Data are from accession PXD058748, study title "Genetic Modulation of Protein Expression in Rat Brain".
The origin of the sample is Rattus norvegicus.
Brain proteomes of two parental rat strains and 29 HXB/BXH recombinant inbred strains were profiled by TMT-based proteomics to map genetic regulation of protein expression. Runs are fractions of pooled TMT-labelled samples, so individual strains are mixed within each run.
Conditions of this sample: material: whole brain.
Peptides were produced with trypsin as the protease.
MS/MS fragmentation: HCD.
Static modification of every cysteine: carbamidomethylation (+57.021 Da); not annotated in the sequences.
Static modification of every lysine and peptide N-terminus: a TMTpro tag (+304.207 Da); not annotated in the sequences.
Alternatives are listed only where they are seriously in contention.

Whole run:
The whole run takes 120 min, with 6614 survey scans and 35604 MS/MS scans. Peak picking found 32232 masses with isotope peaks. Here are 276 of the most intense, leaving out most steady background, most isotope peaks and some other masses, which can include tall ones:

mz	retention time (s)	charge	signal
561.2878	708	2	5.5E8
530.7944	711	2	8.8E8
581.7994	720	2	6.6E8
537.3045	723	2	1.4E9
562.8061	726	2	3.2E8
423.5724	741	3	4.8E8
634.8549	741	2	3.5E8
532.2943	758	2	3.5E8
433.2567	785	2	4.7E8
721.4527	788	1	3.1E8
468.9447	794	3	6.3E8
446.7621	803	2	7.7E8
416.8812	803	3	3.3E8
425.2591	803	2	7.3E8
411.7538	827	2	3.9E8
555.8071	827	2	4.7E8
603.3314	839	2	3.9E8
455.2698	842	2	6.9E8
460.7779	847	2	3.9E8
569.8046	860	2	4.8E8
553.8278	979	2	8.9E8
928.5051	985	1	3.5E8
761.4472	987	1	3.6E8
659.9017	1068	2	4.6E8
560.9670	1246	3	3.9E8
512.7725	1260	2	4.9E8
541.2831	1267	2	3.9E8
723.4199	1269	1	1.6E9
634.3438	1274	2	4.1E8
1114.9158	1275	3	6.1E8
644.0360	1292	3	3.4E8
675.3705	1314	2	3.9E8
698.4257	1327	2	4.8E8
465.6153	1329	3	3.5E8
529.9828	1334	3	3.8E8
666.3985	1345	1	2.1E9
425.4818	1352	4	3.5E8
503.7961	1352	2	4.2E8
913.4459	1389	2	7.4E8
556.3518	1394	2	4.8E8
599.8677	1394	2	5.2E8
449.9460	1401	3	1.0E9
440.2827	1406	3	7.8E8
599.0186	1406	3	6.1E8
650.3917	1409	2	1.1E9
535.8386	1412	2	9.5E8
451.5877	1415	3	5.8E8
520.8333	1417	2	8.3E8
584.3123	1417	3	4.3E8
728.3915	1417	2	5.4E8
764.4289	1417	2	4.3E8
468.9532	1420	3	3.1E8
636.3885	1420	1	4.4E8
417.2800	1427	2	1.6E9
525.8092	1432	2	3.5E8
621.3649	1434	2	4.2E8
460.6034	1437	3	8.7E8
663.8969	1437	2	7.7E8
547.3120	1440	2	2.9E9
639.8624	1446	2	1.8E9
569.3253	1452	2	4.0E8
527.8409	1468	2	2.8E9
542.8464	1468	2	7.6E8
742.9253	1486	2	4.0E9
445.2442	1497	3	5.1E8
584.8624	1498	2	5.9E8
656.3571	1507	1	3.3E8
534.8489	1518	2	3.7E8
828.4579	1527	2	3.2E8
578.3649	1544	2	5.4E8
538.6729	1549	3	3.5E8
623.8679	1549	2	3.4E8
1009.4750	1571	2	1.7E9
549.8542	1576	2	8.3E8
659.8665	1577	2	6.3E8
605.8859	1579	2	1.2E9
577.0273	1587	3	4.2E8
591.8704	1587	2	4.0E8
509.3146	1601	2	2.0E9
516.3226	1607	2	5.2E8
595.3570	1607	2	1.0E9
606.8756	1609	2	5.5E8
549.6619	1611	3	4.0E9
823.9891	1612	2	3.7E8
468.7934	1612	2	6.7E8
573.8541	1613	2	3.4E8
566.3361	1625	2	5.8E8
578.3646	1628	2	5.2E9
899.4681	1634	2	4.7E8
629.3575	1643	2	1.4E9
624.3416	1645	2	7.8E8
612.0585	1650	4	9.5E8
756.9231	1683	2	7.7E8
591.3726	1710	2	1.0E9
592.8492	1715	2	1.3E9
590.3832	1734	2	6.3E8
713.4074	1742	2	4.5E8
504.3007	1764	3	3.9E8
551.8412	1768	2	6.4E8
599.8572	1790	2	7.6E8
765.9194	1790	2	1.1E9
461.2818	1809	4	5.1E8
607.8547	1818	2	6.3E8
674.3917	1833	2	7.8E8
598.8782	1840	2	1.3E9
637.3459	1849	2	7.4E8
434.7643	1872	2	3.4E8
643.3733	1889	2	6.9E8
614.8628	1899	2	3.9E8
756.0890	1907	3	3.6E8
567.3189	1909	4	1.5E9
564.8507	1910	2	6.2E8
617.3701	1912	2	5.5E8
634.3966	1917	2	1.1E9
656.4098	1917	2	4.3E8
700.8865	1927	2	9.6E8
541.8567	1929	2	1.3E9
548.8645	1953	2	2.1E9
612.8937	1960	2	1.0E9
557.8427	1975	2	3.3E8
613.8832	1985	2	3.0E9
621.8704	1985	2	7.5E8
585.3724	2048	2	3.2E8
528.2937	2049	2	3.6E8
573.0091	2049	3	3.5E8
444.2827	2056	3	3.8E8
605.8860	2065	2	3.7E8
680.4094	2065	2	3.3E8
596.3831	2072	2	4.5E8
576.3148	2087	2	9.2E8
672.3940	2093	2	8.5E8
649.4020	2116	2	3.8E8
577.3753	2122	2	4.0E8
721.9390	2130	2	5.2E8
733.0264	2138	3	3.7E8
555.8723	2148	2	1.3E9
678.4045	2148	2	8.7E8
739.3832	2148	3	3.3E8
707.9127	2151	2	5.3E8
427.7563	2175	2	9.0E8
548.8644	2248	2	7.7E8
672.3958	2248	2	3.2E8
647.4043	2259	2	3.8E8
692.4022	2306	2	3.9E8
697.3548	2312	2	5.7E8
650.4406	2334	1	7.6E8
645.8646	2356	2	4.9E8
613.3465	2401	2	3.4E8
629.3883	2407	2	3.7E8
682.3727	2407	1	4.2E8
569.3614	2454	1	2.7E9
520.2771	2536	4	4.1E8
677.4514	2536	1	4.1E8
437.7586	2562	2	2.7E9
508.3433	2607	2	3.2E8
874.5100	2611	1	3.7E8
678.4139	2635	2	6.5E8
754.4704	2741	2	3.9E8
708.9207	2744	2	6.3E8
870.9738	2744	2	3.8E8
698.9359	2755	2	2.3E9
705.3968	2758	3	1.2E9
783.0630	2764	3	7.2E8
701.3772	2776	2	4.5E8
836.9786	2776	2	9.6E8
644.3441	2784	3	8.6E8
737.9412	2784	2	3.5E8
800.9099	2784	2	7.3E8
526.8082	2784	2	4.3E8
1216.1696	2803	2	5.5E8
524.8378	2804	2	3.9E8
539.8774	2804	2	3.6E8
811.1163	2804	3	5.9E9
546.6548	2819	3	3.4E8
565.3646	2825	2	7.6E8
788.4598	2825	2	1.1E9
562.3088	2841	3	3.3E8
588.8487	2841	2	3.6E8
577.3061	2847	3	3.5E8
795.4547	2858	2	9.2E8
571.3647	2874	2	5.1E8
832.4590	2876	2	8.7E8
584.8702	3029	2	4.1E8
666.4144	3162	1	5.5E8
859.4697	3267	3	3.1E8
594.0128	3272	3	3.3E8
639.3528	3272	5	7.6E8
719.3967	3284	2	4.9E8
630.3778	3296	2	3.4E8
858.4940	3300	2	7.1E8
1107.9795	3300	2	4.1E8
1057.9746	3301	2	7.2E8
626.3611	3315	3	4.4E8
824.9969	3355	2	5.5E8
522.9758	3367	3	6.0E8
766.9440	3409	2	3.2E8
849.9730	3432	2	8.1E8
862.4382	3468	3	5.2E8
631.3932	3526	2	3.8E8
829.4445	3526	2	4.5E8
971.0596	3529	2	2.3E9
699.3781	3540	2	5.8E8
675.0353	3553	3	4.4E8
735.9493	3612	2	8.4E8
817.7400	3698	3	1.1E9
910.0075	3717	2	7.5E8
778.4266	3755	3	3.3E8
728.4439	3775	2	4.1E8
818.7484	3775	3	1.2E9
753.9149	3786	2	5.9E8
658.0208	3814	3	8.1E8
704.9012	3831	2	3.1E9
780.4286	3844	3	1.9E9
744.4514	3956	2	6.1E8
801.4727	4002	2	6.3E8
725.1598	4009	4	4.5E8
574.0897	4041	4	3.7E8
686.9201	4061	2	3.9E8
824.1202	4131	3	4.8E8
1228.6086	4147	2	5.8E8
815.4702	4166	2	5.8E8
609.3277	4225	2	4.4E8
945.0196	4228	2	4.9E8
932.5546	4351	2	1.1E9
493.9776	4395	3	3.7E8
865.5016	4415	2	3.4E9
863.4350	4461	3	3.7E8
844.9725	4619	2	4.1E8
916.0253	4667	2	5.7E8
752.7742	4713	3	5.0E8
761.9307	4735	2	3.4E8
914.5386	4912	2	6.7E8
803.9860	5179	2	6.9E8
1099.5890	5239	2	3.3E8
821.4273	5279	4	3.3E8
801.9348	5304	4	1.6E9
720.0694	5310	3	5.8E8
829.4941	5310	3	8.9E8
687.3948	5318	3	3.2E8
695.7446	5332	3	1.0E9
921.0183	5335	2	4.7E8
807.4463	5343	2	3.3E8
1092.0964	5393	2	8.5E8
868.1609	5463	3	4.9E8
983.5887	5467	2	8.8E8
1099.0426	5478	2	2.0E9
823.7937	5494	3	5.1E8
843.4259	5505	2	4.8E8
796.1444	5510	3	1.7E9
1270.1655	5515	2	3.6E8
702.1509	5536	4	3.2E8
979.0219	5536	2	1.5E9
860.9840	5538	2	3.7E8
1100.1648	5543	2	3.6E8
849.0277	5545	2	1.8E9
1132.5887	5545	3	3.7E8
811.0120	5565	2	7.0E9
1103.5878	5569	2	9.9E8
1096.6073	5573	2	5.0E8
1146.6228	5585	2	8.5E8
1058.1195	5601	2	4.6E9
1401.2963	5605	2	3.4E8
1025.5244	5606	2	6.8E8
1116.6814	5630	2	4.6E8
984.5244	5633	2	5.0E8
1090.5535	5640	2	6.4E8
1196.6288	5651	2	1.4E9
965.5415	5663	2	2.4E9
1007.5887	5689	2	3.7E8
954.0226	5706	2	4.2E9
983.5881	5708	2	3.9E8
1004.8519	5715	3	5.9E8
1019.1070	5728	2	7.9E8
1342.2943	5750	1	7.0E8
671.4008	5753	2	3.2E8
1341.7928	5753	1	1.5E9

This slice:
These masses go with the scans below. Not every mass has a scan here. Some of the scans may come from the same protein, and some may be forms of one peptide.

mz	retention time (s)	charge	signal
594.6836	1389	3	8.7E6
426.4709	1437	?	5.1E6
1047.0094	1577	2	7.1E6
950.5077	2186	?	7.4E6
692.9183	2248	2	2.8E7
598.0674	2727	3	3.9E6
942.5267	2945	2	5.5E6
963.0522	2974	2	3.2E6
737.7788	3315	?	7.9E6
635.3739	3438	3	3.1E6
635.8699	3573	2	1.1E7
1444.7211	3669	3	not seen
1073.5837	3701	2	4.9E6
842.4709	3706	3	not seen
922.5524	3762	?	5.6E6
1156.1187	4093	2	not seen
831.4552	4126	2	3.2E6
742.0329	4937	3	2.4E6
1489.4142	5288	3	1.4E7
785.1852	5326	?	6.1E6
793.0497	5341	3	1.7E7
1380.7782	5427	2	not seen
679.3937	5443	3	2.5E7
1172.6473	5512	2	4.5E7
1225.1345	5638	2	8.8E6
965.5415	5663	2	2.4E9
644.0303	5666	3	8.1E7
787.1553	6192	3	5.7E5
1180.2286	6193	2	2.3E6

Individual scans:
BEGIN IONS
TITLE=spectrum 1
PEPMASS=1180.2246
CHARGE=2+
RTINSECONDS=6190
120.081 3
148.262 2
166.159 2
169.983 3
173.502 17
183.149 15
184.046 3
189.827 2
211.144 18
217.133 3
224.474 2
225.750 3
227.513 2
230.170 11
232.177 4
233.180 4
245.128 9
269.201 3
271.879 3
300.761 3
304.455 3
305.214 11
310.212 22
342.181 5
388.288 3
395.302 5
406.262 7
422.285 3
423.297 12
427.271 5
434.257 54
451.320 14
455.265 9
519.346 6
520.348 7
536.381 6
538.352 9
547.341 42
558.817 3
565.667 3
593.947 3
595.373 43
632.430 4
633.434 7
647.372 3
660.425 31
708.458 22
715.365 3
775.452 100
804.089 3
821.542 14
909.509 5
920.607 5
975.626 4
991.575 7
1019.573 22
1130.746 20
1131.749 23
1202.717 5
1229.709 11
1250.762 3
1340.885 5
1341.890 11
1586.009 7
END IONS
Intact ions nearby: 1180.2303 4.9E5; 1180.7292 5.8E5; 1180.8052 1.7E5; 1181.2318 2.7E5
Proposed peptides: {"ELIDPFPIPLVIIGSK": "99%"}
From: Cytoplasmic dynein 2 light intermediate chain 1 (Dync2li1, Q6AY43)
Peak labels: {"775.452": "b4", "434.257": "b1", "595.373": "y3", "547.341": "b2", "660.425": "b3", "1131.749": "y8 13C", "708.458": "y4", "310.212": "int(PLV)", "1019.573": "b6", "1130.746": "y8", "211.144": "int(PI)", "183.149": "int(PI-CO)", "821.542": "y5", "451.320": "y1", "423.297": "int(IPLV)", "305.214": "intact tag", "1229.709": "b8", "245.128": "int(PF)", "455.265": "int(PFPI)", "538.352": "y2", "520.348": "int(PIPLV)", "991.575": "a6", "633.434": "int(PIPLVI)", "406.262": "a1", "519.346": "a2", "536.381": "int(PLVII)", "920.607": "y6", "1340.885": "y10", "342.181": "int(PFP)", "632.430": "a3", "217.133": "int(PF-CO)", "120.081": "imm F"}

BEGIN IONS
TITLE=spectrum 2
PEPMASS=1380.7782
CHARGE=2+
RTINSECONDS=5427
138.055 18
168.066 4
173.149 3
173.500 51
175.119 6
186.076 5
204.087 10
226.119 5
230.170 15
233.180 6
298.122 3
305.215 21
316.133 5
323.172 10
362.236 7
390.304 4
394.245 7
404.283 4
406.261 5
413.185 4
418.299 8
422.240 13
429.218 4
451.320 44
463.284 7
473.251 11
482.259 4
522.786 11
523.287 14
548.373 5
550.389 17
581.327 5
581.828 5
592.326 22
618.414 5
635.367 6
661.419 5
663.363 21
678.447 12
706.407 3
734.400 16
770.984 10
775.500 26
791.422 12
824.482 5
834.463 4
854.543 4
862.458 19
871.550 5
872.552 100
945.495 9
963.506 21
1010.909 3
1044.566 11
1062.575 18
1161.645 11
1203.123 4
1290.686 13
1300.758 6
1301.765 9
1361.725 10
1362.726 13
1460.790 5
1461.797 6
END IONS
Proposed peptides: {"GTEAAGATVVEAVPMSLPPQVK": "99%"}
From: Alpha-1-antiproteinase (Serpina1, P17475)
Peak labels: {"872.552": "y5", "451.320": "y1", "775.500": "y4", "592.326": "b3", "663.363": "b4", "963.506": "b8", "305.215": "intact tag", "862.458": "b7", "1062.575": "b9", "550.389": "y2", "734.400": "b5", "1362.726": "b12 13C", "422.240": "int(PPQV)", "1290.686": "b11", "791.422": "b6", "678.447": "y3", "1044.566": "b9-H2O", "1161.645": "b10", "323.172": "int(PPQ)", "1361.725": "b12", "945.495": "b8-H2O", "1301.765": "y9 13C", "362.236": "b1", "463.284": "b2", "1461.797": "b13 13C", "635.367": "a4", "1300.758": "y9", "226.119": "int(PQ)", "1460.790": "b13", "316.133": "int(PMS)", "661.419": "y3-NH3", "834.463": "a7", "429.218": "int(PMSL)", "298.122": "int(PMS-H2O)", "706.407": "a5"}

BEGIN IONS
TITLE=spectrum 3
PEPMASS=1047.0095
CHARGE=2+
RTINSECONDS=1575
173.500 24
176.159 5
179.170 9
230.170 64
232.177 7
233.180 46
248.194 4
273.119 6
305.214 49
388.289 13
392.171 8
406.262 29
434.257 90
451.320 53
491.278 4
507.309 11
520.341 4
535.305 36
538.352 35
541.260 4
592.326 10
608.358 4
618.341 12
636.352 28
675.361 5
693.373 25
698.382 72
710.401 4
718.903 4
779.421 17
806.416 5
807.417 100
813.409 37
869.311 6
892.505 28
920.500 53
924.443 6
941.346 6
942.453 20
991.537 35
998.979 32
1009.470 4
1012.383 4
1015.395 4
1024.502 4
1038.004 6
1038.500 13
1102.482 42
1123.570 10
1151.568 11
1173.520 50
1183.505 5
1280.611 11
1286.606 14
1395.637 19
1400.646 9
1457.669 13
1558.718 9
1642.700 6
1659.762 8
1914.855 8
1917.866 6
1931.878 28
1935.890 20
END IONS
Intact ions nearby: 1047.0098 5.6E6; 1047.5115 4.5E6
Proposed peptides: {"ETTGNIACEDCSK": "99%"}
From: Voltage-dependent calcium channel subunit alpha-2/delta-3 (Cacna2d3, Q8CFG5)
Peak labels: {"807.417": "b5", "434.257": "b1", "698.382": "y3", "920.500": "b6", "451.320": "y1", "1173.520": "y7", "305.214": "intact tag", "1102.482": "y6", "813.409": "y4", "535.305": "b2", "991.537": "b7", "538.352": "y2", "406.262": "a1", "636.352": "b3", "892.505": "a6", "693.373": "b4", "942.453": "y5", "1395.637": "b10", "779.421": "a5", "1286.606": "y8", "1457.669": "y10", "1038.500": "prec-NH3++", "618.341": "b3-H2O", "1280.611": "b9", "1151.568": "b8", "507.309": "a2", "1123.570": "a8", "1558.718": "y11", "1400.646": "y9", "1659.762": "y12", "273.119": "int(TGN)", "1642.700": "b12", "924.443": "y5-H2O", "1038.004": "prec-H2O++", "675.361": "b4-H2O", "608.358": "a3", "520.341": "y2-H2O"}

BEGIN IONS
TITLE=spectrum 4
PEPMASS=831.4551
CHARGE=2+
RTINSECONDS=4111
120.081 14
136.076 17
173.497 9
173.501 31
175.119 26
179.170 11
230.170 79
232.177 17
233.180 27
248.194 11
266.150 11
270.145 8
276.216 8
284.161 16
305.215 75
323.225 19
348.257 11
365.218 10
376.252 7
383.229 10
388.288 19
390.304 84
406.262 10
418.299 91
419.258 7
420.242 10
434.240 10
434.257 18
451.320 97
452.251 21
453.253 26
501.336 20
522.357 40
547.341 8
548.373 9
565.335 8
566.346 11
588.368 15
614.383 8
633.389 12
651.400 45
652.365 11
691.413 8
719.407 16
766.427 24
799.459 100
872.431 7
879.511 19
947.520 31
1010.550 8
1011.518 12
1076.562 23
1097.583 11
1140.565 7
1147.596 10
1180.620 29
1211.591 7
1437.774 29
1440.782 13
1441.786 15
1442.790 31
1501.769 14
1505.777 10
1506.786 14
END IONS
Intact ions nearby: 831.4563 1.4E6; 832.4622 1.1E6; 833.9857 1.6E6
Proposed peptides: {"IM[Oxidation]SMIDEAK": "99%"}
From: Apolipoprotein A-I (Apoa1, P04639)
Peak labels: {"799.459": "prec-CH4SO++", "451.320": "y1", "418.299": "b1", "390.304": "a1", "305.215": "intact tag", "651.400": "y3", "522.357": "y2", "947.520": "b6-CH4SO", "1180.620": "y8-CH4SO", "766.427": "y4", "1076.562": "b7-CH4SO", "501.336": "b2-CH4SO", "879.511": "y5", "719.407": "b4-CH4SO", "588.368": "b3-CH4SO", "1011.518": "b6", "633.389": "y3-H2O", "652.365": "b3", "1097.583": "y7", "1147.596": "b8-CH4SO", "565.335": "b2", "1010.550": "y6", "1140.565": "b7", "1211.591": "b8"}

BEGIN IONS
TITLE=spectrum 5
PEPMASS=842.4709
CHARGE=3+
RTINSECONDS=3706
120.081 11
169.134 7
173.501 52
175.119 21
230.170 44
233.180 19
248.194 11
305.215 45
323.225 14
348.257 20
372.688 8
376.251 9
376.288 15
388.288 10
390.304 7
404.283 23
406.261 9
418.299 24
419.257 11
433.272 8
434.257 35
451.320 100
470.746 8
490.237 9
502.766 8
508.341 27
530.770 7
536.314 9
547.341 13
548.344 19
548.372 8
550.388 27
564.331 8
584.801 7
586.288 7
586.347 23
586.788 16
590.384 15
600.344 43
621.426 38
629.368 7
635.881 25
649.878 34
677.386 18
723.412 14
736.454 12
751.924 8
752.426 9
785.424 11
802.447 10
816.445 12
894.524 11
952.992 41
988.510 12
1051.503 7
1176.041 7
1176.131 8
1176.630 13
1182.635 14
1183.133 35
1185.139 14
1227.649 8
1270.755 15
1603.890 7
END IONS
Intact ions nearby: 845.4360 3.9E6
Proposed peptides: {"QGRPTINQVFGEGTDAVK": "99%"}
From: TIAM Rac1 associated GEF 1 (Tiam1, A0ABK0LCY7)
Peak labels: {"451.320": "y1", "305.215": "intact tag", "600.344": "b8++", "952.992": "b15++", "621.426": "y3", "649.878": "b9++", "550.388": "y2", "723.412": "b10++", "736.454": "y4", "988.510": "b16++", "816.445": "b12++", "120.081": "imm F", "419.257": "y5++", "894.524": "y6", "752.426": "b11++ 13C", "536.314": "b7++", "751.924": "b11++", "433.272": "b1", "1227.649": "y9", "629.368": "b3-NH3"}

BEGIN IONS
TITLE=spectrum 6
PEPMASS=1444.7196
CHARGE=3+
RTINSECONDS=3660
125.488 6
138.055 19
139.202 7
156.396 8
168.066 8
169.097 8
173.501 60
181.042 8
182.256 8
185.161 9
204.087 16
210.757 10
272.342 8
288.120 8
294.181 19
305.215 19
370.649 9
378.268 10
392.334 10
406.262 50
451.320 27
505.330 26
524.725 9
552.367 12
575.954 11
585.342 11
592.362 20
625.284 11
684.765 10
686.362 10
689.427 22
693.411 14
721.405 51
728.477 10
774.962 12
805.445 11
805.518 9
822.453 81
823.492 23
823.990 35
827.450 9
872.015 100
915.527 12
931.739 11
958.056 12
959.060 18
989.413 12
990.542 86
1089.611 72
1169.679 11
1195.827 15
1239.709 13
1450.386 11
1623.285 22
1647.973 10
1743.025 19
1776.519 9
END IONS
Proposed peptides: {"TVSETPAVPPVSEDEDDDDDATPPPVIAPRPEHTK": "90%"}
From: Serine/threonine-protein kinase PAK 1 (Pak1, P35465)
Peak labels: {"872.015": "y13++", "990.542": "b7", "822.453": "b5", "1089.611": "b8", "721.405": "b4", "406.262": "b1", "823.990": "y12++ 13C", "451.320": "y1", "505.330": "b2", "823.492": "y12++", "689.427": "y3", "592.362": "b3", "305.215": "intact tag", "294.181": "int(VPP)", "1743.025": "y13", "693.411": "a4", "1239.709": "y8", "774.962": "y11++", "915.527": "y5", "552.367": "y2", "958.056": "y15++", "625.284": "int(PPVSED)", "378.268": "a1", "288.120": "int(DAT)", "169.097": "int(PA)"}

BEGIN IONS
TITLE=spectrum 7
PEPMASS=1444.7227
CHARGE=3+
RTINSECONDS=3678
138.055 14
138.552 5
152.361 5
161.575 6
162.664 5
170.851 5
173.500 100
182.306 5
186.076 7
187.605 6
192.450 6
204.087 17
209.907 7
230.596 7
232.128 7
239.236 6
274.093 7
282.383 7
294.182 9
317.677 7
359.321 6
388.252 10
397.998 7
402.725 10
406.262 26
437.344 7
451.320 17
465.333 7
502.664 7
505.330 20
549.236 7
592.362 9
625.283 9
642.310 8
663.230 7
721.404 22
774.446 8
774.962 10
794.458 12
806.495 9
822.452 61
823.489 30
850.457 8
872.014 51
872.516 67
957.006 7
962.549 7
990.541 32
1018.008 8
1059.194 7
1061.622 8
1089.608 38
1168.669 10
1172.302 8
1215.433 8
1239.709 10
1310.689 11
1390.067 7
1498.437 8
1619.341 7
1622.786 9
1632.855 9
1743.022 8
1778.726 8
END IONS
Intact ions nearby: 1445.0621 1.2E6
Same precursor as scan 6 and at about the same time. Shared peaks include that scan's b7, b8, y1, y8, y11++, y12++, y13 and y13++.
Proposed peptides: {"TVSETPAVPPVSEDEDDDDDATPPPVIAPRPEHTK": "90%"}
From: Serine/threonine-protein kinase PAK 1 (Pak1, P35465)
Peak labels: {"872.516": "y13++ 13C", "822.452": "b5", "872.014": "y13++", "1089.608": "b8", "990.541": "b7", "823.489": "y12++", "406.262": "b1", "721.404": "b4", "505.330": "b2", "451.320": "y1", "794.458": "a5", "1239.709": "y8", "774.962": "y11++", "1168.669": "y7", "294.182": "int(VPP)", "592.362": "b3", "625.283": "int(PPVSED)", "1061.622": "a8", "1743.022": "y13", "962.549": "a7"}

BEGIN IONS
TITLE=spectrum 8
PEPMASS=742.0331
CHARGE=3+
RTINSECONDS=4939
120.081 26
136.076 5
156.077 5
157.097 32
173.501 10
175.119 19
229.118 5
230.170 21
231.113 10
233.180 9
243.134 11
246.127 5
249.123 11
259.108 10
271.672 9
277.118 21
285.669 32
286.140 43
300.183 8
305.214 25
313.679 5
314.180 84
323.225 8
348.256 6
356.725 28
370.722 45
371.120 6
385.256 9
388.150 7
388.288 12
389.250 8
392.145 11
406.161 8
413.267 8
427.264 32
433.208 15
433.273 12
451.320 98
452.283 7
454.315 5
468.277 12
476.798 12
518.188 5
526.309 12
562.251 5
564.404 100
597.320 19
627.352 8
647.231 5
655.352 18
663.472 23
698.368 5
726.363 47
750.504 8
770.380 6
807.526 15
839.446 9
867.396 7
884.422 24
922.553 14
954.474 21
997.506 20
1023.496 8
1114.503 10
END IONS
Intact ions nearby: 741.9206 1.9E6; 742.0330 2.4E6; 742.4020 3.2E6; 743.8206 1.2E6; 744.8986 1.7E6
Proposed peptides: {"YEEIDCLINDEHTIR": "99%"}
From: heparosan-N-sulfate-glucuronate 5-epimerase (Glce, A6J572)
Peak labels: {"726.363": "b3", "305.214": "intact tag", "884.422": "y7", "954.474": "b5", "997.506": "y8", "175.119": "y1", "597.320": "b2", "655.352": "y5", "468.277": "b1", "526.309": "y4", "1114.503": "b6", "839.446": "b4", "389.250": "y3", "867.396": "y7-NH3", "770.380": "y6", "698.368": "a3", "136.076": "imm Y", "518.188": "int(EIDC)"}

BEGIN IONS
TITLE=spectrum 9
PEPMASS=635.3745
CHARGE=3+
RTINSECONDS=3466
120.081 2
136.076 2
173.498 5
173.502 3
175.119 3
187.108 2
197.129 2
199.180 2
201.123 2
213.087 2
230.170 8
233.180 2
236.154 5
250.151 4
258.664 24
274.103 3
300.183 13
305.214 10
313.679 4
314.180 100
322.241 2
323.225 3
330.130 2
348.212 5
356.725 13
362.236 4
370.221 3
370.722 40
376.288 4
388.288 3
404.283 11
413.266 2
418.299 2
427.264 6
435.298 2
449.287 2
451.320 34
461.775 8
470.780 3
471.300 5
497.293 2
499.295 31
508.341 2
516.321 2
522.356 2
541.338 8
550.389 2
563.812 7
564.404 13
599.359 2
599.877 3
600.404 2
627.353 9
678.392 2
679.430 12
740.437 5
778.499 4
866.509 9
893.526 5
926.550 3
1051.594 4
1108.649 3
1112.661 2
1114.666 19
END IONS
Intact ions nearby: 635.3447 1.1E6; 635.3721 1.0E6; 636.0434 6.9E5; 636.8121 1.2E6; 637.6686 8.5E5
Proposed peptides: {"GHQLLSADVDIK": "99%"}
From: Vesicle-fusing ATPase (Nsf, Q9QUL6)
Peak labels: {"314.180": "b3++", "370.722": "b4++", "451.320": "y1", "499.295": "b2", "564.404": "y2", "679.430": "y3", "305.214": "intact tag", "627.353": "b3", "461.775": "b6-H2O++", "563.812": "b8++", "427.264": "b5++", "740.437": "b4", "471.300": "a2", "893.526": "y5", "362.236": "b1", "250.151": "b2++", "1051.594": "y7", "778.499": "y4", "470.780": "b6++", "274.103": "int(SAD)", "497.293": "b7-H2O++", "330.130": "int(DVD)", "201.123": "int(LS)", "599.359": "a3"}

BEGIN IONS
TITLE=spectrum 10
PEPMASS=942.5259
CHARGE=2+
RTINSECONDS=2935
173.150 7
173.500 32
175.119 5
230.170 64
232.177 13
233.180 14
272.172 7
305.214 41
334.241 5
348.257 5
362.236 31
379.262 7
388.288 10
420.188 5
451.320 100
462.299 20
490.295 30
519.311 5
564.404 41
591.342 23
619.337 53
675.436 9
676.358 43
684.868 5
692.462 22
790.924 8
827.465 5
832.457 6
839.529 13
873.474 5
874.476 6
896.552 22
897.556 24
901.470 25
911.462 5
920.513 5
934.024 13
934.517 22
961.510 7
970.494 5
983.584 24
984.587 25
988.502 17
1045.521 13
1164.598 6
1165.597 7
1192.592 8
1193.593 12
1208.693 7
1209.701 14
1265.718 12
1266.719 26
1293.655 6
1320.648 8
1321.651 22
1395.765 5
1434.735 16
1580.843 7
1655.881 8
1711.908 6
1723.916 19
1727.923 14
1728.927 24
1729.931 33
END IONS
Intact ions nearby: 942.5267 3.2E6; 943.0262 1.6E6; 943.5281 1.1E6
Proposed peptides: {"GQEGPQSGFQLK": "99%"}
From: Ankyrin 3 (Ank3, A0ABK0M8U1)
Peak labels: {"451.320": "y1", "619.337": "b3", "676.358": "b4", "564.404": "y2", "305.214": "intact tag", "362.236": "b1", "490.295": "b2", "901.470": "b6", "984.587": "y6 13C", "983.584": "y6", "897.556": "y5 13C", "591.342": "a3", "692.462": "y3", "896.552": "y5", "462.299": "a2", "988.502": "b7", "839.529": "y4", "1045.521": "b8", "1265.718": "y9", "675.436": "y3-NH3", "1320.648": "b10", "1192.592": "b9", "1165.597": "a9 13C", "1208.693": "y8", "1164.598": "a9", "334.241": "a1", "420.188": "int(QSGF)", "873.474": "a6", "970.494": "b7-H2O"}

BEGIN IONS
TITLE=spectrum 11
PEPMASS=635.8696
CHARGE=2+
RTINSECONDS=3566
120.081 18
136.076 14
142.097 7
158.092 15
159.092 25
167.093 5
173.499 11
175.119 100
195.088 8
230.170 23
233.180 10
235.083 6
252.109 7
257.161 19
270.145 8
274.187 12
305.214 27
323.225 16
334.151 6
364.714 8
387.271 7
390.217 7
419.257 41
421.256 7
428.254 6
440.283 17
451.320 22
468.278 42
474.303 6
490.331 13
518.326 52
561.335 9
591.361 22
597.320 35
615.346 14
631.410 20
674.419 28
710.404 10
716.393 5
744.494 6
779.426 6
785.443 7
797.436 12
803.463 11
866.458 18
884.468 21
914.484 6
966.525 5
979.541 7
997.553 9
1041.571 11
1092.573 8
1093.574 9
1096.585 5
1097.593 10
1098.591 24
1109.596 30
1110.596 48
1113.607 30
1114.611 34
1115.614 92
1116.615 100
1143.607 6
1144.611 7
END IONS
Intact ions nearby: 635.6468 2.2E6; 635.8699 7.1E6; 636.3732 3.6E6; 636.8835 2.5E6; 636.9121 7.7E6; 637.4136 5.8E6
Proposed peptides: {"YEISSLVR": "99%"}
From: Aggrecan core protein (Acan, P07897)
Peak labels: {"175.119": "y1", "468.278": "b1", "597.320": "b2", "674.419": "y6", "305.214": "intact tag", "884.468": "b5", "257.161": "y2-NH3", "866.458": "b5-H2O", "440.283": "a1", "158.092": "y1-NH3", "136.076": "imm Y", "797.436": "b4", "274.187": "y2", "803.463": "y7", "710.404": "b3", "561.335": "y5", "997.553": "b6", "979.541": "b6-H2O", "387.271": "y3", "779.426": "b4-H2O", "474.303": "y4"}
Probable second peptide in the scan: YFTCDEGHGIFVR/3 at m/z 635.65, with y3 421.256, y5 591.361, b2 615.346, b3 716.393, y7 785.443, y8 914.484

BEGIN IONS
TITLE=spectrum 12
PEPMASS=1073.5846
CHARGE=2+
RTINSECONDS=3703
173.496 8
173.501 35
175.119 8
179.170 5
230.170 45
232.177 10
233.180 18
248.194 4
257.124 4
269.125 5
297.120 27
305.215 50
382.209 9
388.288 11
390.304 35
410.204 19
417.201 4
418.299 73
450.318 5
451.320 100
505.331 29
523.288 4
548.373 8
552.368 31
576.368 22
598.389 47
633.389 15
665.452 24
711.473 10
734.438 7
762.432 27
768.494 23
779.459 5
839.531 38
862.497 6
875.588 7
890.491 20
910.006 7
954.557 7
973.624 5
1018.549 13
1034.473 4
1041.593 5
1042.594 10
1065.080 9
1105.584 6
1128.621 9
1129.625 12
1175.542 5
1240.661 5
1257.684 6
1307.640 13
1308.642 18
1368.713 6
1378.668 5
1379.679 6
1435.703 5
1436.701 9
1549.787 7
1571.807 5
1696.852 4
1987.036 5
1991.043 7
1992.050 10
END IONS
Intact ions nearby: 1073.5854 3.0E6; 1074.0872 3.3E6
Proposed peptides: {"LSAGEQQSSDAGLFK": "99%"}
From: RNA binding motif protein 6 (Rbm6, A0A8I6A326)
Peak labels: {"451.320": "y1", "418.299": "b1", "305.215": "intact tag", "598.389": "y2", "839.531": "y5", "390.304": "a1", "505.331": "b2", "762.432": "b5", "768.494": "y4", "576.368": "b3", "890.491": "b6", "1308.642": "b10 13C", "633.389": "b4", "1307.640": "b10", "1018.549": "b7", "1129.625": "y8 13C", "711.473": "y3", "1065.080": "prec-NH3++", "1128.621": "y8", "548.373": "a3", "954.557": "y6", "734.438": "a5", "1105.584": "b8", "862.497": "a6", "1379.679": "b11 13C", "1041.593": "y7", "1378.668": "b11", "1435.703": "b12", "257.124": "int(QQ)"}

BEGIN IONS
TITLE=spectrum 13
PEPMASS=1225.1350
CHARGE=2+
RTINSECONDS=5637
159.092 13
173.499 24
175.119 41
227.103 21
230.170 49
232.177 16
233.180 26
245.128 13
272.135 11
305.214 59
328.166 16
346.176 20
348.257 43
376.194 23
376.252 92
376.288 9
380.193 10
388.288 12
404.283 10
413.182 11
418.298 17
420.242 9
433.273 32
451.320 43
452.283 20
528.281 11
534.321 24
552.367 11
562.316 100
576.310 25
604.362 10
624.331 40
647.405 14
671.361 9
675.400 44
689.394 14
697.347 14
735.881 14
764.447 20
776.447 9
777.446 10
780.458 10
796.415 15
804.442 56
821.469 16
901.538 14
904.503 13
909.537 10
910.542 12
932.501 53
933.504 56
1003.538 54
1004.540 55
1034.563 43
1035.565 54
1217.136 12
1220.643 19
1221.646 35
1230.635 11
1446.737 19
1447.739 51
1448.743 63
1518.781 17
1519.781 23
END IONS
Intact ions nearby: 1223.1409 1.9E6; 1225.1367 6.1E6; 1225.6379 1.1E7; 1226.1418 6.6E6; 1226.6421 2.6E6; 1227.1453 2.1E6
Proposed peptides: {"AGELEQAPEWPFTLSISNR": "99%"}
From: Rhotekin (Rtkn, Q6V7V2)
Peak labels: {"562.316": "b3", "376.252": "b1", "305.214": "intact tag", "933.504": "b6 13C", "804.442": "b5", "1004.540": "b7 13C", "1035.565": "y9 13C", "1003.538": "b7", "932.501": "b6", "675.400": "b4", "1034.563": "y9", "348.257": "a1", "175.119": "y1", "433.273": "b2", "576.310": "y5", "534.321": "a3", "376.194": "y3", "227.103": "int(PE)", "346.176": "int(PFT)", "1220.643": "y10", "1446.737": "y12", "328.166": "int(PFT-H2O)", "647.405": "a4", "689.394": "y6", "159.092": "imm W", "904.503": "a6", "245.128": "int(PF)", "272.135": "y2-NH3", "413.182": "int(PEW)", "776.447": "a5"}

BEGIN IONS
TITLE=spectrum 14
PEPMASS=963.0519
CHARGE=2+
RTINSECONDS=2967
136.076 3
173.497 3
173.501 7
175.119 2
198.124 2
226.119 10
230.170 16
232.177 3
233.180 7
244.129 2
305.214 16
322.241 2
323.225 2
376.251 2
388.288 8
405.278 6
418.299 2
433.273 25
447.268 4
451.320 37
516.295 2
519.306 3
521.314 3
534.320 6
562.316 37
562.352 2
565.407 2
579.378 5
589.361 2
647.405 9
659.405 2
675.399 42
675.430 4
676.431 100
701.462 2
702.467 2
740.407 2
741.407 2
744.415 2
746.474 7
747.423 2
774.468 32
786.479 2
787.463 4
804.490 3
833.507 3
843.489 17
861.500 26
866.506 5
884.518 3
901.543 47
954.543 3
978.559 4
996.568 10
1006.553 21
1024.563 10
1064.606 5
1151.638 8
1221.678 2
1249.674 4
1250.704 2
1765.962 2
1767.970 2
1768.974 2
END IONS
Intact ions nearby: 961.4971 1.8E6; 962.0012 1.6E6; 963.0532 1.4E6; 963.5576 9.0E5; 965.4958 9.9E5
Proposed peptides: {"QELVSYPQPQK": "99%"}
From: RNA binding motif protein 6 (Rbm6, A0A8I6A326)
Peak labels: {"676.431": "y3", "901.543": "y5", "675.399": "b3", "451.320": "y1", "562.316": "b2", "774.468": "b4", "861.500": "b5", "433.273": "b1", "1006.553": "b6-H2O", "843.489": "b5-H2O", "305.214": "intact tag", "1024.563": "b6", "996.568": "a6", "226.119": "int(PQ)", "647.405": "a3", "1151.638": "y7", "746.474": "a4", "534.320": "a2", "405.278": "a1", "1064.606": "y6", "579.378": "y2", "1249.674": "b8", "787.463": "y4-NH3", "833.507": "a5", "136.076": "imm Y", "954.543": "prec-NH3++", "804.490": "y4", "884.518": "y5-NH3", "1250.704": "y8", "786.479": "y4-H2O", "1221.678": "a8", "198.124": "int(PQ-CO)", "659.405": "y3-NH3", "562.352": "y2-NH3"}

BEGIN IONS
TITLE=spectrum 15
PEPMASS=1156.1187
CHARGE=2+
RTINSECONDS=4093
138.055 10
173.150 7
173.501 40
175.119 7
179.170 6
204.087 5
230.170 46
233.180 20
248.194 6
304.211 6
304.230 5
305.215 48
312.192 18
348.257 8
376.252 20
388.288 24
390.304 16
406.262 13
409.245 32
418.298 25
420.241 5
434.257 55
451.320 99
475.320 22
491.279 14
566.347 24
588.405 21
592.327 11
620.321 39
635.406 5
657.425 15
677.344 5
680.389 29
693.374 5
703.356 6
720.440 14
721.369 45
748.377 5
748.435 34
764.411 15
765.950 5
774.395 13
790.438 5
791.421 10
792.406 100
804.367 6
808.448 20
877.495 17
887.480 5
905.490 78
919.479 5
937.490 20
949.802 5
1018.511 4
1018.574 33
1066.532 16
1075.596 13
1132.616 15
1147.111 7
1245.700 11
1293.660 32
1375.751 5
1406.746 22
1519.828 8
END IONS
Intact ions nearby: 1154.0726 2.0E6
Proposed peptides: {"EGETAILGGIEEQNDK": "99%"}
From: Cytokine receptor-like factor 3 (Crlf3, A0A8I6AEZ7)
Peak labels: {"792.406": "b5", "451.320": "y1", "905.490": "b6", "434.257": "b1", "305.215": "intact tag", "721.369": "b4", "620.321": "b3", "1018.574": "b7", "1293.660": "y9", "680.389": "y3", "566.347": "y2", "1406.746": "y10", "937.490": "y5", "808.448": "y4", "877.495": "a6", "1066.532": "y6", "1132.616": "b9", "764.411": "a5", "491.279": "b2", "774.395": "b5-H2O", "406.262": "a1", "1075.596": "b8", "592.327": "a3", "1245.700": "b10", "791.421": "y4-NH3", "1519.828": "y11", "1147.111": "prec-H2O++", "703.356": "b4-H2O", "919.479": "y5-H2O", "790.438": "y4-H2O", "693.374": "a4", "887.480": "b6-H2O"}

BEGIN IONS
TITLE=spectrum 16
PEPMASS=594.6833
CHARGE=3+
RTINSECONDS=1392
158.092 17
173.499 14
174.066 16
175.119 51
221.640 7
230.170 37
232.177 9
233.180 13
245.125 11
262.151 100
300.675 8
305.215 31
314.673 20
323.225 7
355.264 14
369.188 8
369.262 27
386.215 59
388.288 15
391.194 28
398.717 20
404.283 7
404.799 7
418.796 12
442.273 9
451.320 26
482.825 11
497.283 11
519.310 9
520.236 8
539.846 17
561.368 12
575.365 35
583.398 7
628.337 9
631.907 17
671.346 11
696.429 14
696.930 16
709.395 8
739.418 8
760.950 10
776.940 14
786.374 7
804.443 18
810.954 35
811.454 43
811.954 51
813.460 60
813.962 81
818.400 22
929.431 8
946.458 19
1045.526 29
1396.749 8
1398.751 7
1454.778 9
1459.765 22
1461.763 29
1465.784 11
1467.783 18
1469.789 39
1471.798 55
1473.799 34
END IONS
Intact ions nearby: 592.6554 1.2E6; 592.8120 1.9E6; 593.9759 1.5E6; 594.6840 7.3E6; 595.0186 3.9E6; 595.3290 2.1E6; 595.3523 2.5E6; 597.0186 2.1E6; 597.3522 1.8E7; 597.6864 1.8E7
Proposed peptides: {"KVQGGALEESR": "99%"}
From: T-complex protein 1 subunit eta (Cct7, A0A8I6AR12)
Peak labels: {"262.151": "y2", "175.119": "y1", "575.365": "b6++", "305.215": "intact tag", "1045.526": "y10", "391.194": "y3", "369.262": "b1++", "818.400": "y8", "946.458": "y9", "158.092": "y1-NH3", "631.907": "b7++", "539.846": "b5++", "696.930": "b8++ 13C", "696.429": "b8++", "418.796": "b2++", "482.825": "b3++", "245.125": "y2-NH3", "760.950": "b9++", "929.431": "y9-NH3", "520.236": "y4"}

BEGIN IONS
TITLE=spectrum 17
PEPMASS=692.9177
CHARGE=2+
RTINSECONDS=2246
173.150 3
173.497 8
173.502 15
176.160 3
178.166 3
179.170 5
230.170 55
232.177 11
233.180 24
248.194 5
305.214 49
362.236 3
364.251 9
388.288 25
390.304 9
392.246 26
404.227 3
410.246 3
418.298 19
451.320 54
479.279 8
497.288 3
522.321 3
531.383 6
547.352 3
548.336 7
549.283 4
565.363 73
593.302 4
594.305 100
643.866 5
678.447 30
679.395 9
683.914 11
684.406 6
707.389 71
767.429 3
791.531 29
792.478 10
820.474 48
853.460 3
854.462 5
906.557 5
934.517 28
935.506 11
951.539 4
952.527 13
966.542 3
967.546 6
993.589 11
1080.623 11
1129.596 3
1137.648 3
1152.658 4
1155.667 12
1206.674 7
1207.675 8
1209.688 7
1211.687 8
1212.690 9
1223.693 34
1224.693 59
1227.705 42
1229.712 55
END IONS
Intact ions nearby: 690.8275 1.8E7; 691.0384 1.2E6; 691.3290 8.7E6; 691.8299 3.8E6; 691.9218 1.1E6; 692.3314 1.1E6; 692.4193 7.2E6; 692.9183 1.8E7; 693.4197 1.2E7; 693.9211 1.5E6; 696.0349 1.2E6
Proposed peptides: {"SSDLINK": "99%"}
From: KIAA1549 homolog (Kiaa1549, D3Z9D0)
Peak labels: {"594.305": "b3", "565.363": "y2", "707.389": "b4", "451.320": "y1", "305.214": "intact tag", "820.474": "b5", "678.447": "y3", "791.531": "y4", "934.517": "b6", "392.246": "b1", "683.914": "prec-H2O++", "993.589": "y6", "792.478": "a5", "679.395": "a4", "364.251": "a1", "479.279": "b2", "548.336": "y2-NH3", "684.406": "prec-NH3++", "906.557": "y5", "547.352": "y2-H2O"}

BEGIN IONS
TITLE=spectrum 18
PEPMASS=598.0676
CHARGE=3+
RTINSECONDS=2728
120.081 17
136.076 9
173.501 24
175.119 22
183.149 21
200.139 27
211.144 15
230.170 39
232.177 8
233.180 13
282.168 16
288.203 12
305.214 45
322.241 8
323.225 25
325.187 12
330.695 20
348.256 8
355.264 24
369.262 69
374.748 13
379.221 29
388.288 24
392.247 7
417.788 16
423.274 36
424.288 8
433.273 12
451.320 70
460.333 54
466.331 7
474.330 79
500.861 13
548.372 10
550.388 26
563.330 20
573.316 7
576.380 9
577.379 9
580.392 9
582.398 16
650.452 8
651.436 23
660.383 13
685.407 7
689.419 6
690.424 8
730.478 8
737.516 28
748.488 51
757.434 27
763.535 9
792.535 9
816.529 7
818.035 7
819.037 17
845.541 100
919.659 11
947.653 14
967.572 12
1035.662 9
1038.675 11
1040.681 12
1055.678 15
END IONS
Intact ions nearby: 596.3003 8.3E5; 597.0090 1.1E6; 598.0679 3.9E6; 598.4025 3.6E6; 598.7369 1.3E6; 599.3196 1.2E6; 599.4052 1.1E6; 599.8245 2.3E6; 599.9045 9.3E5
Proposed peptides: {"KPLPPTVK": "99%"}
From: RNA binding motif protein 6 (Rbm6, A0A8I6A326)
Peak labels: {"845.541": "y5", "474.330": "b3++", "451.320": "y1", "369.262": "b1++", "748.488": "y4", "305.214": "intact tag", "423.274": "y5++", "737.516": "b1", "550.388": "y2", "651.436": "y3", "183.149": "int(PL-CO)", "417.788": "b2++", "1055.678": "y7", "211.144": "int(PL)", "947.653": "b3", "374.748": "y4++", "919.659": "a3", "730.478": "y4-H2O"}

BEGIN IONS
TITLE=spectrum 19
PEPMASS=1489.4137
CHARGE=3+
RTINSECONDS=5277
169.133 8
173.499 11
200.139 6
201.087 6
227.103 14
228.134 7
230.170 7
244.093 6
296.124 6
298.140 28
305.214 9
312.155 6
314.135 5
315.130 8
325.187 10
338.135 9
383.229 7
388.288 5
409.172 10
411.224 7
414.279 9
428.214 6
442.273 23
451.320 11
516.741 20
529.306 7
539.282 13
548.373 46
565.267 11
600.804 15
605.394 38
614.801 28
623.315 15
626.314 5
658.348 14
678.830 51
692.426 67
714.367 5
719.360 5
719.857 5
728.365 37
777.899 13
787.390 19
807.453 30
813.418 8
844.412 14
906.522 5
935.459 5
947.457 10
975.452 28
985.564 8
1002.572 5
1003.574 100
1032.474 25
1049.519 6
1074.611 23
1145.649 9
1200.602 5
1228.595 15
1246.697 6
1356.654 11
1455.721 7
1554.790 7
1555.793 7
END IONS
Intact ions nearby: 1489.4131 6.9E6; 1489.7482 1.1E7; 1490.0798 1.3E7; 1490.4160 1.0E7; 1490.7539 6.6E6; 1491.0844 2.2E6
Proposed peptides: {"HSEEGMGPVQVVAENLDQPEALQSGPDTTAAPVDSGPK": "99%"}
From: Proline-rich transmembrane protein 2 (Prrt2, D3ZFB6)
Peak labels: {"1003.574": "y7", "692.426": "y4", "678.830": "b10++", "548.373": "y2", "605.394": "y3", "728.365": "b11++", "807.453": "y5", "298.140": "int(PEA)", "975.452": "b6", "614.801": "b9++", "1032.474": "b7", "442.273": "b1", "1074.611": "y8", "516.741": "b7++", "787.390": "b4", "1228.595": "b9", "844.412": "b5", "227.103": "int(PE)", "658.348": "b3", "539.282": "int(PEALQ)", "777.899": "b12++", "451.320": "y1", "1356.654": "b10", "565.267": "b8++", "325.187": "int(PVQ)", "947.457": "a6", "305.214": "intact tag", "1145.649": "y9", "414.279": "a1", "813.418": "b13++", "985.564": "y7-H2O", "315.130": "int(AEN)", "1455.721": "b11", "228.134": "int(VQ)", "1555.793": "y28++", "411.224": "int(PEAL)", "529.306": "b2", "1554.790": "b12", "201.087": "int(AE)", "200.139": "int(VQ-CO)", "296.124": "int(PDT-H2O)", "428.214": "int(AENL)", "312.155": "int(PVD)", "244.093": "int(EN)", "1246.697": "y10", "314.135": "int(PDT)", "719.857": "b11-NH3++", "1200.602": "a9", "719.360": "b11-H2O++", "626.314": "int(PEALQS)", "906.522": "y6"}

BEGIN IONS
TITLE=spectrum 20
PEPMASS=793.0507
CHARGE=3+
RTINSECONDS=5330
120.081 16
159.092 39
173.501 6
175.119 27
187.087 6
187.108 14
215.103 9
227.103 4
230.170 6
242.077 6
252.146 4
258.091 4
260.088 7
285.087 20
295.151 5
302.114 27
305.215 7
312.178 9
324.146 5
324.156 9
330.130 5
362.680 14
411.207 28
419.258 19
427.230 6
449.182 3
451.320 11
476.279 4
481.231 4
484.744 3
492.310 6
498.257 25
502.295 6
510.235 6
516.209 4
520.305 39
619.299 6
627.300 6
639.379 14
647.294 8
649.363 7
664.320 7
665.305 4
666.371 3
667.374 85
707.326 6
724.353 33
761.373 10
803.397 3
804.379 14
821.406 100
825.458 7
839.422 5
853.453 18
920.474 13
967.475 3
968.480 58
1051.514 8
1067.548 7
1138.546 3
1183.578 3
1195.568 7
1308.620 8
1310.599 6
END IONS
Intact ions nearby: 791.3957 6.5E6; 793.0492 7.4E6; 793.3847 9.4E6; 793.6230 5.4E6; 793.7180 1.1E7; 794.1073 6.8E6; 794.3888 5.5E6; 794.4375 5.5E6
Proposed peptides: {"NTFWDVDGSMVPPEWHR": "99%"}
From: NADH dehydrogenase [ubiquinone] 1 alpha subcomplex subunit 12 (Ndufa12, F1LXA0)
Peak labels: {"821.406": "y6", "667.374": "b3", "968.480": "b5", "520.305": "b2", "159.092": "imm W", "724.353": "y5", "411.207": "y6++", "175.119": "y1", "302.114": "int(WD)", "498.257": "y3", "419.258": "b1", "853.453": "b4", "120.081": "imm F", "639.379": "a3", "362.680": "y5++", "804.379": "y6-NH3", "187.108": "int(DV-CO)", "920.474": "y7", "215.103": "int(DV)", "324.156": "int(PPE)", "312.178": "y2", "1308.620": "b9-H2O", "647.294": "y11-NH3++", "1051.514": "y8", "260.088": "int(DGS)", "305.215": "intact tag", "825.458": "a4", "649.363": "b3-H2O", "1067.548": "b6", "1195.568": "y10", "627.300": "y4", "510.235": "int(PPEW)", "1310.599": "y11", "502.295": "b2-H2O", "492.310": "a2", "242.077": "int(DGS-H2O)", "707.326": "y5-NH3", "324.146": "int(WH)", "295.151": "y2-NH3", "330.130": "int(DVD)", "481.231": "y3-NH3", "227.103": "int(PE)", "516.209": "int(WDVD)", "803.397": "y6-H2O", "1138.546": "y9", "449.182": "int(FWD)"}

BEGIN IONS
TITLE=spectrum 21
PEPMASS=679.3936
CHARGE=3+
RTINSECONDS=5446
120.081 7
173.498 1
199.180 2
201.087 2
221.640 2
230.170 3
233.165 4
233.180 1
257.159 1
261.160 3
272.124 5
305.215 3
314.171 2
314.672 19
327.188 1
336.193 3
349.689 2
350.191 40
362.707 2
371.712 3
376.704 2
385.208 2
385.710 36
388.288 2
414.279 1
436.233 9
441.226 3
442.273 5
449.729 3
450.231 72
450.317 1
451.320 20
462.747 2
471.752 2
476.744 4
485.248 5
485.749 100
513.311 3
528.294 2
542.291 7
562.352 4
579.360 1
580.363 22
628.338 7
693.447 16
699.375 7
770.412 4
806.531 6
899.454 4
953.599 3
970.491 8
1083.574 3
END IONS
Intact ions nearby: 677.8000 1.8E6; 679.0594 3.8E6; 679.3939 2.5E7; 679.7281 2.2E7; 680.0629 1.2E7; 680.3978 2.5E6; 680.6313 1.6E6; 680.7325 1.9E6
Proposed peptides: {"HADAAEALFLLEK": "99%"}
From: Protein tyrosine phosphatase domain-containing protein 1 (Ptpdc1, A6J6Y8)
Peak labels: {"485.749": "b7++", "450.231": "b6++", "350.191": "b4++", "385.710": "b5++", "580.363": "y2", "451.320": "y1", "314.672": "b3++", "693.447": "y3", "970.491": "b7", "542.291": "b8++", "699.375": "b4", "120.081": "imm F", "628.338": "b3", "806.531": "y4", "442.273": "b1", "272.124": "int(AAE)", "899.454": "b6", "476.744": "b7-H2O++", "233.165": "int(LF-CO)", "562.352": "y2-H2O", "770.412": "b5", "305.215": "intact tag", "1083.574": "b8", "261.160": "int(LF)", "953.599": "y5", "513.311": "b2", "441.226": "b6-H2O++", "201.087": "int(AE)", "376.704": "b5-H2O++", "221.640": "b1++", "385.208": "int(AEAL)", "314.171": "int(EAL)", "257.159": "b2++", "414.279": "a1"}

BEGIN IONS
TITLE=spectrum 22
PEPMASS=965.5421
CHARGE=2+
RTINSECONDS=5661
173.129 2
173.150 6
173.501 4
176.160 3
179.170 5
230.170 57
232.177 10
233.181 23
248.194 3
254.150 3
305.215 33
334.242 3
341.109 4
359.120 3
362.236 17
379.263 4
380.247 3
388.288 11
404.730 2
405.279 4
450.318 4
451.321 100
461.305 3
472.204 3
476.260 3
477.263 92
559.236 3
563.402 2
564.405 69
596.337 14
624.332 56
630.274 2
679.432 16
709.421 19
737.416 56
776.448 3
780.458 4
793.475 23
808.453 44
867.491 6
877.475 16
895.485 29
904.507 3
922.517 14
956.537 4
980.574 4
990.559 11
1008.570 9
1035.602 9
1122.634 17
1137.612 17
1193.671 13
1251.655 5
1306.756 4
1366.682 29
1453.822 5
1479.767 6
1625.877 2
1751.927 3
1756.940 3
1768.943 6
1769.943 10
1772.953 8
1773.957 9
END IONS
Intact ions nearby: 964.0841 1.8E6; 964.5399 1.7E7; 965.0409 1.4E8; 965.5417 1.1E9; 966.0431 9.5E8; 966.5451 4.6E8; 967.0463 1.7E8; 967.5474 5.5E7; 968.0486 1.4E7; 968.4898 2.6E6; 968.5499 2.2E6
Proposed peptides: {"GDFLASLENDIK": "99%"}
From: Vesicle-fusing ATPase (Nsf, Q9QUL6)
Peak labels: {"451.321": "y1", "477.263": "b2", "564.405": "y2", "624.332": "b3", "737.416": "b4", "808.453": "b5", "305.215": "intact tag", "1366.682": "b10", "895.485": "b6", "793.475": "y4", "709.421": "a4", "1122.634": "y7", "362.236": "b1", "1137.612": "b8", "877.475": "b6-H2O", "679.432": "y3", "922.517": "y5", "596.337": "a3", "1193.671": "y8", "990.559": "b7-H2O", "1008.570": "b7", "1035.602": "y6", "1479.767": "b11", "867.491": "a6", "1251.655": "b9", "1453.822": "y10", "956.537": "prec-H2O++", "780.458": "a5", "1306.756": "y9", "341.109": "int(END-H2O)", "980.574": "a7", "359.120": "int(END)", "472.204": "int(LEND)", "904.507": "y5-H2O", "776.448": "y4-NH3", "334.242": "a1"}

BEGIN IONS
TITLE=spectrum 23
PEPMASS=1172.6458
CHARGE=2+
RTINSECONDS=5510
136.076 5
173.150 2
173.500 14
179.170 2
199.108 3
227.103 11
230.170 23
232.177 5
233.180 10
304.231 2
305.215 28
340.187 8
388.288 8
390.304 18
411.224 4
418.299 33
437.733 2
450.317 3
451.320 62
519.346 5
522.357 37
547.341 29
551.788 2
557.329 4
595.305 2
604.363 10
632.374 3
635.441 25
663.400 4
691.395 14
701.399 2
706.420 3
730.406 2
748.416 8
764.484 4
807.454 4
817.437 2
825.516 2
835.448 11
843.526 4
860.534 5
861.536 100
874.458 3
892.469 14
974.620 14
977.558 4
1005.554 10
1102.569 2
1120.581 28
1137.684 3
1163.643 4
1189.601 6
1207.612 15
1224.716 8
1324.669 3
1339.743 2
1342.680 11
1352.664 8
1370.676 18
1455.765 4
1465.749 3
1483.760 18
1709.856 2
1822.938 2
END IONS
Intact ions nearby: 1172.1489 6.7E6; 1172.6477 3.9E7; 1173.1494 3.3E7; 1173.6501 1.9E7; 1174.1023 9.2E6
Proposed peptides: {"LEGSGSGLDSYLPELAK": "99%"}
From: Dedicator of cytokinesis 9 (Dock9, F1LSM8)
Peak labels: {"861.536": "y5", "451.320": "y1", "522.357": "y2", "418.299": "b1", "547.341": "b2", "305.215": "intact tag", "1120.581": "b9", "635.441": "y3", "1370.676": "b11", "390.304": "a1", "1483.760": "b12", "1207.612": "b10", "974.620": "y6", "691.395": "b4", "892.469": "b7", "835.448": "b6", "227.103": "int(PE)", "1342.680": "a11", "604.363": "b3", "1005.554": "b8", "1352.664": "b11-H2O", "748.416": "b5", "340.187": "int(LPE)", "1224.716": "y8", "1189.601": "b10-H2O", "136.076": "imm Y", "519.346": "a2", "1455.765": "a12", "807.454": "a6", "411.224": "int(PELA)", "764.484": "y4", "1163.643": "prec-H2O++", "977.558": "a8", "843.526": "y5-H2O", "663.400": "a4", "1465.749": "b12-H2O", "199.108": "int(PE-CO)", "874.458": "b7-H2O", "1137.684": "y7", "817.437": "b6-H2O", "730.406": "b5-H2O", "1102.569": "b9-H2O", "1339.743": "y9", "1822.938": "b15", "1709.856": "b14"}

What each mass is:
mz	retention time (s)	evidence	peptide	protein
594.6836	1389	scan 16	KVQGGALEESR	Cct7
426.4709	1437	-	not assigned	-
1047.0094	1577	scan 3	ETTGNIACEDCSK	Cacna2d3
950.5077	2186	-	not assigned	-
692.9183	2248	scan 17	SSDLINK	KIAA1549 homolog (D3Z9D0)
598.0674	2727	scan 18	KPLPPTVK	Rbm6
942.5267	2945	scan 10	GQEGPQSGFQLK	Ank3
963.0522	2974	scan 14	QELVSYPQPQK	Rbm6
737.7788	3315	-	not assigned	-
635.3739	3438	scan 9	GHQLLSADVDIK	Nsf
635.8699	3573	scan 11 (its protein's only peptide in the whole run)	YEISSLVR	Acan (rests on one peptide)
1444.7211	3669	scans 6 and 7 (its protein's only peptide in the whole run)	TVSETPAVPPVSEDEDDDDDATPPPVIAPRPEHTK	Pak1 (rests on one peptide)
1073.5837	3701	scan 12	LSAGEQQSSDAGLFK	Rbm6
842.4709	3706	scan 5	QGRPTINQVFGEGTDAVK	Tiam1
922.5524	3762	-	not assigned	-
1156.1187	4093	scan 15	EGETAILGGIEEQNDK	Crlf3
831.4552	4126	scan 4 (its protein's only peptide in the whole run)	IM[Oxidation]SMIDEAK	Apoa1 (rests on one peptide)
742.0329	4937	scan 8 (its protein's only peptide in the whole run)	YEEIDCLINDEHTIR	Glce (rests on one peptide)
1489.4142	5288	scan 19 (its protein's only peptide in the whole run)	HSEEGMGPVQVVAENLDQPEALQSGPDTTAAPVDSGPK	Prrt2 (rests on one peptide)
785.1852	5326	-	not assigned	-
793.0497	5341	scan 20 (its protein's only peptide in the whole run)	NTFWDVDGSMVPPEWHR	Ndufa12 (rests on one peptide)
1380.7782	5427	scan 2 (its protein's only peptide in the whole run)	GTEAAGATVVEAVPMSLPPQVK	Serpina1 (rests on one peptide)
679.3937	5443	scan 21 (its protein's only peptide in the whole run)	HADAAEALFLLEK	Ptpdc1 (rests on one peptide)
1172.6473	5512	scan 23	LEGSGSGLDSYLPELAK	Dock9
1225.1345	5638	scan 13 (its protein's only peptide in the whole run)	AGELEQAPEWPFTLSISNR	Rtkn (rests on one peptide)
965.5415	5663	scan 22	GDFLASLENDIK	Nsf
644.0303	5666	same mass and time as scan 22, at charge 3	GDFLASLENDIK	Nsf
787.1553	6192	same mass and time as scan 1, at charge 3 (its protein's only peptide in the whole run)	ELIDPFPIPLVIIGSK	Dync2li1 (rests on one peptide)
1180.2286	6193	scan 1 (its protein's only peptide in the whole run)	ELIDPFPIPLVIIGSK	Dync2li1 (rests on one peptide)

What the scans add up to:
- Scans 9 and 22: 2 peptides of Vesicle-fusing ATPase (Nsf, Q9QUL6). These scans cover residues 416-427 and 478-489 of its 744 residues.
- Scans 12, 14 and 18: 3 peptides of RNA binding motif protein 6 (Rbm6, A0A8I6A326). These scans cover residues 373-387, 569-579 and 878-885 of its 1120 residues.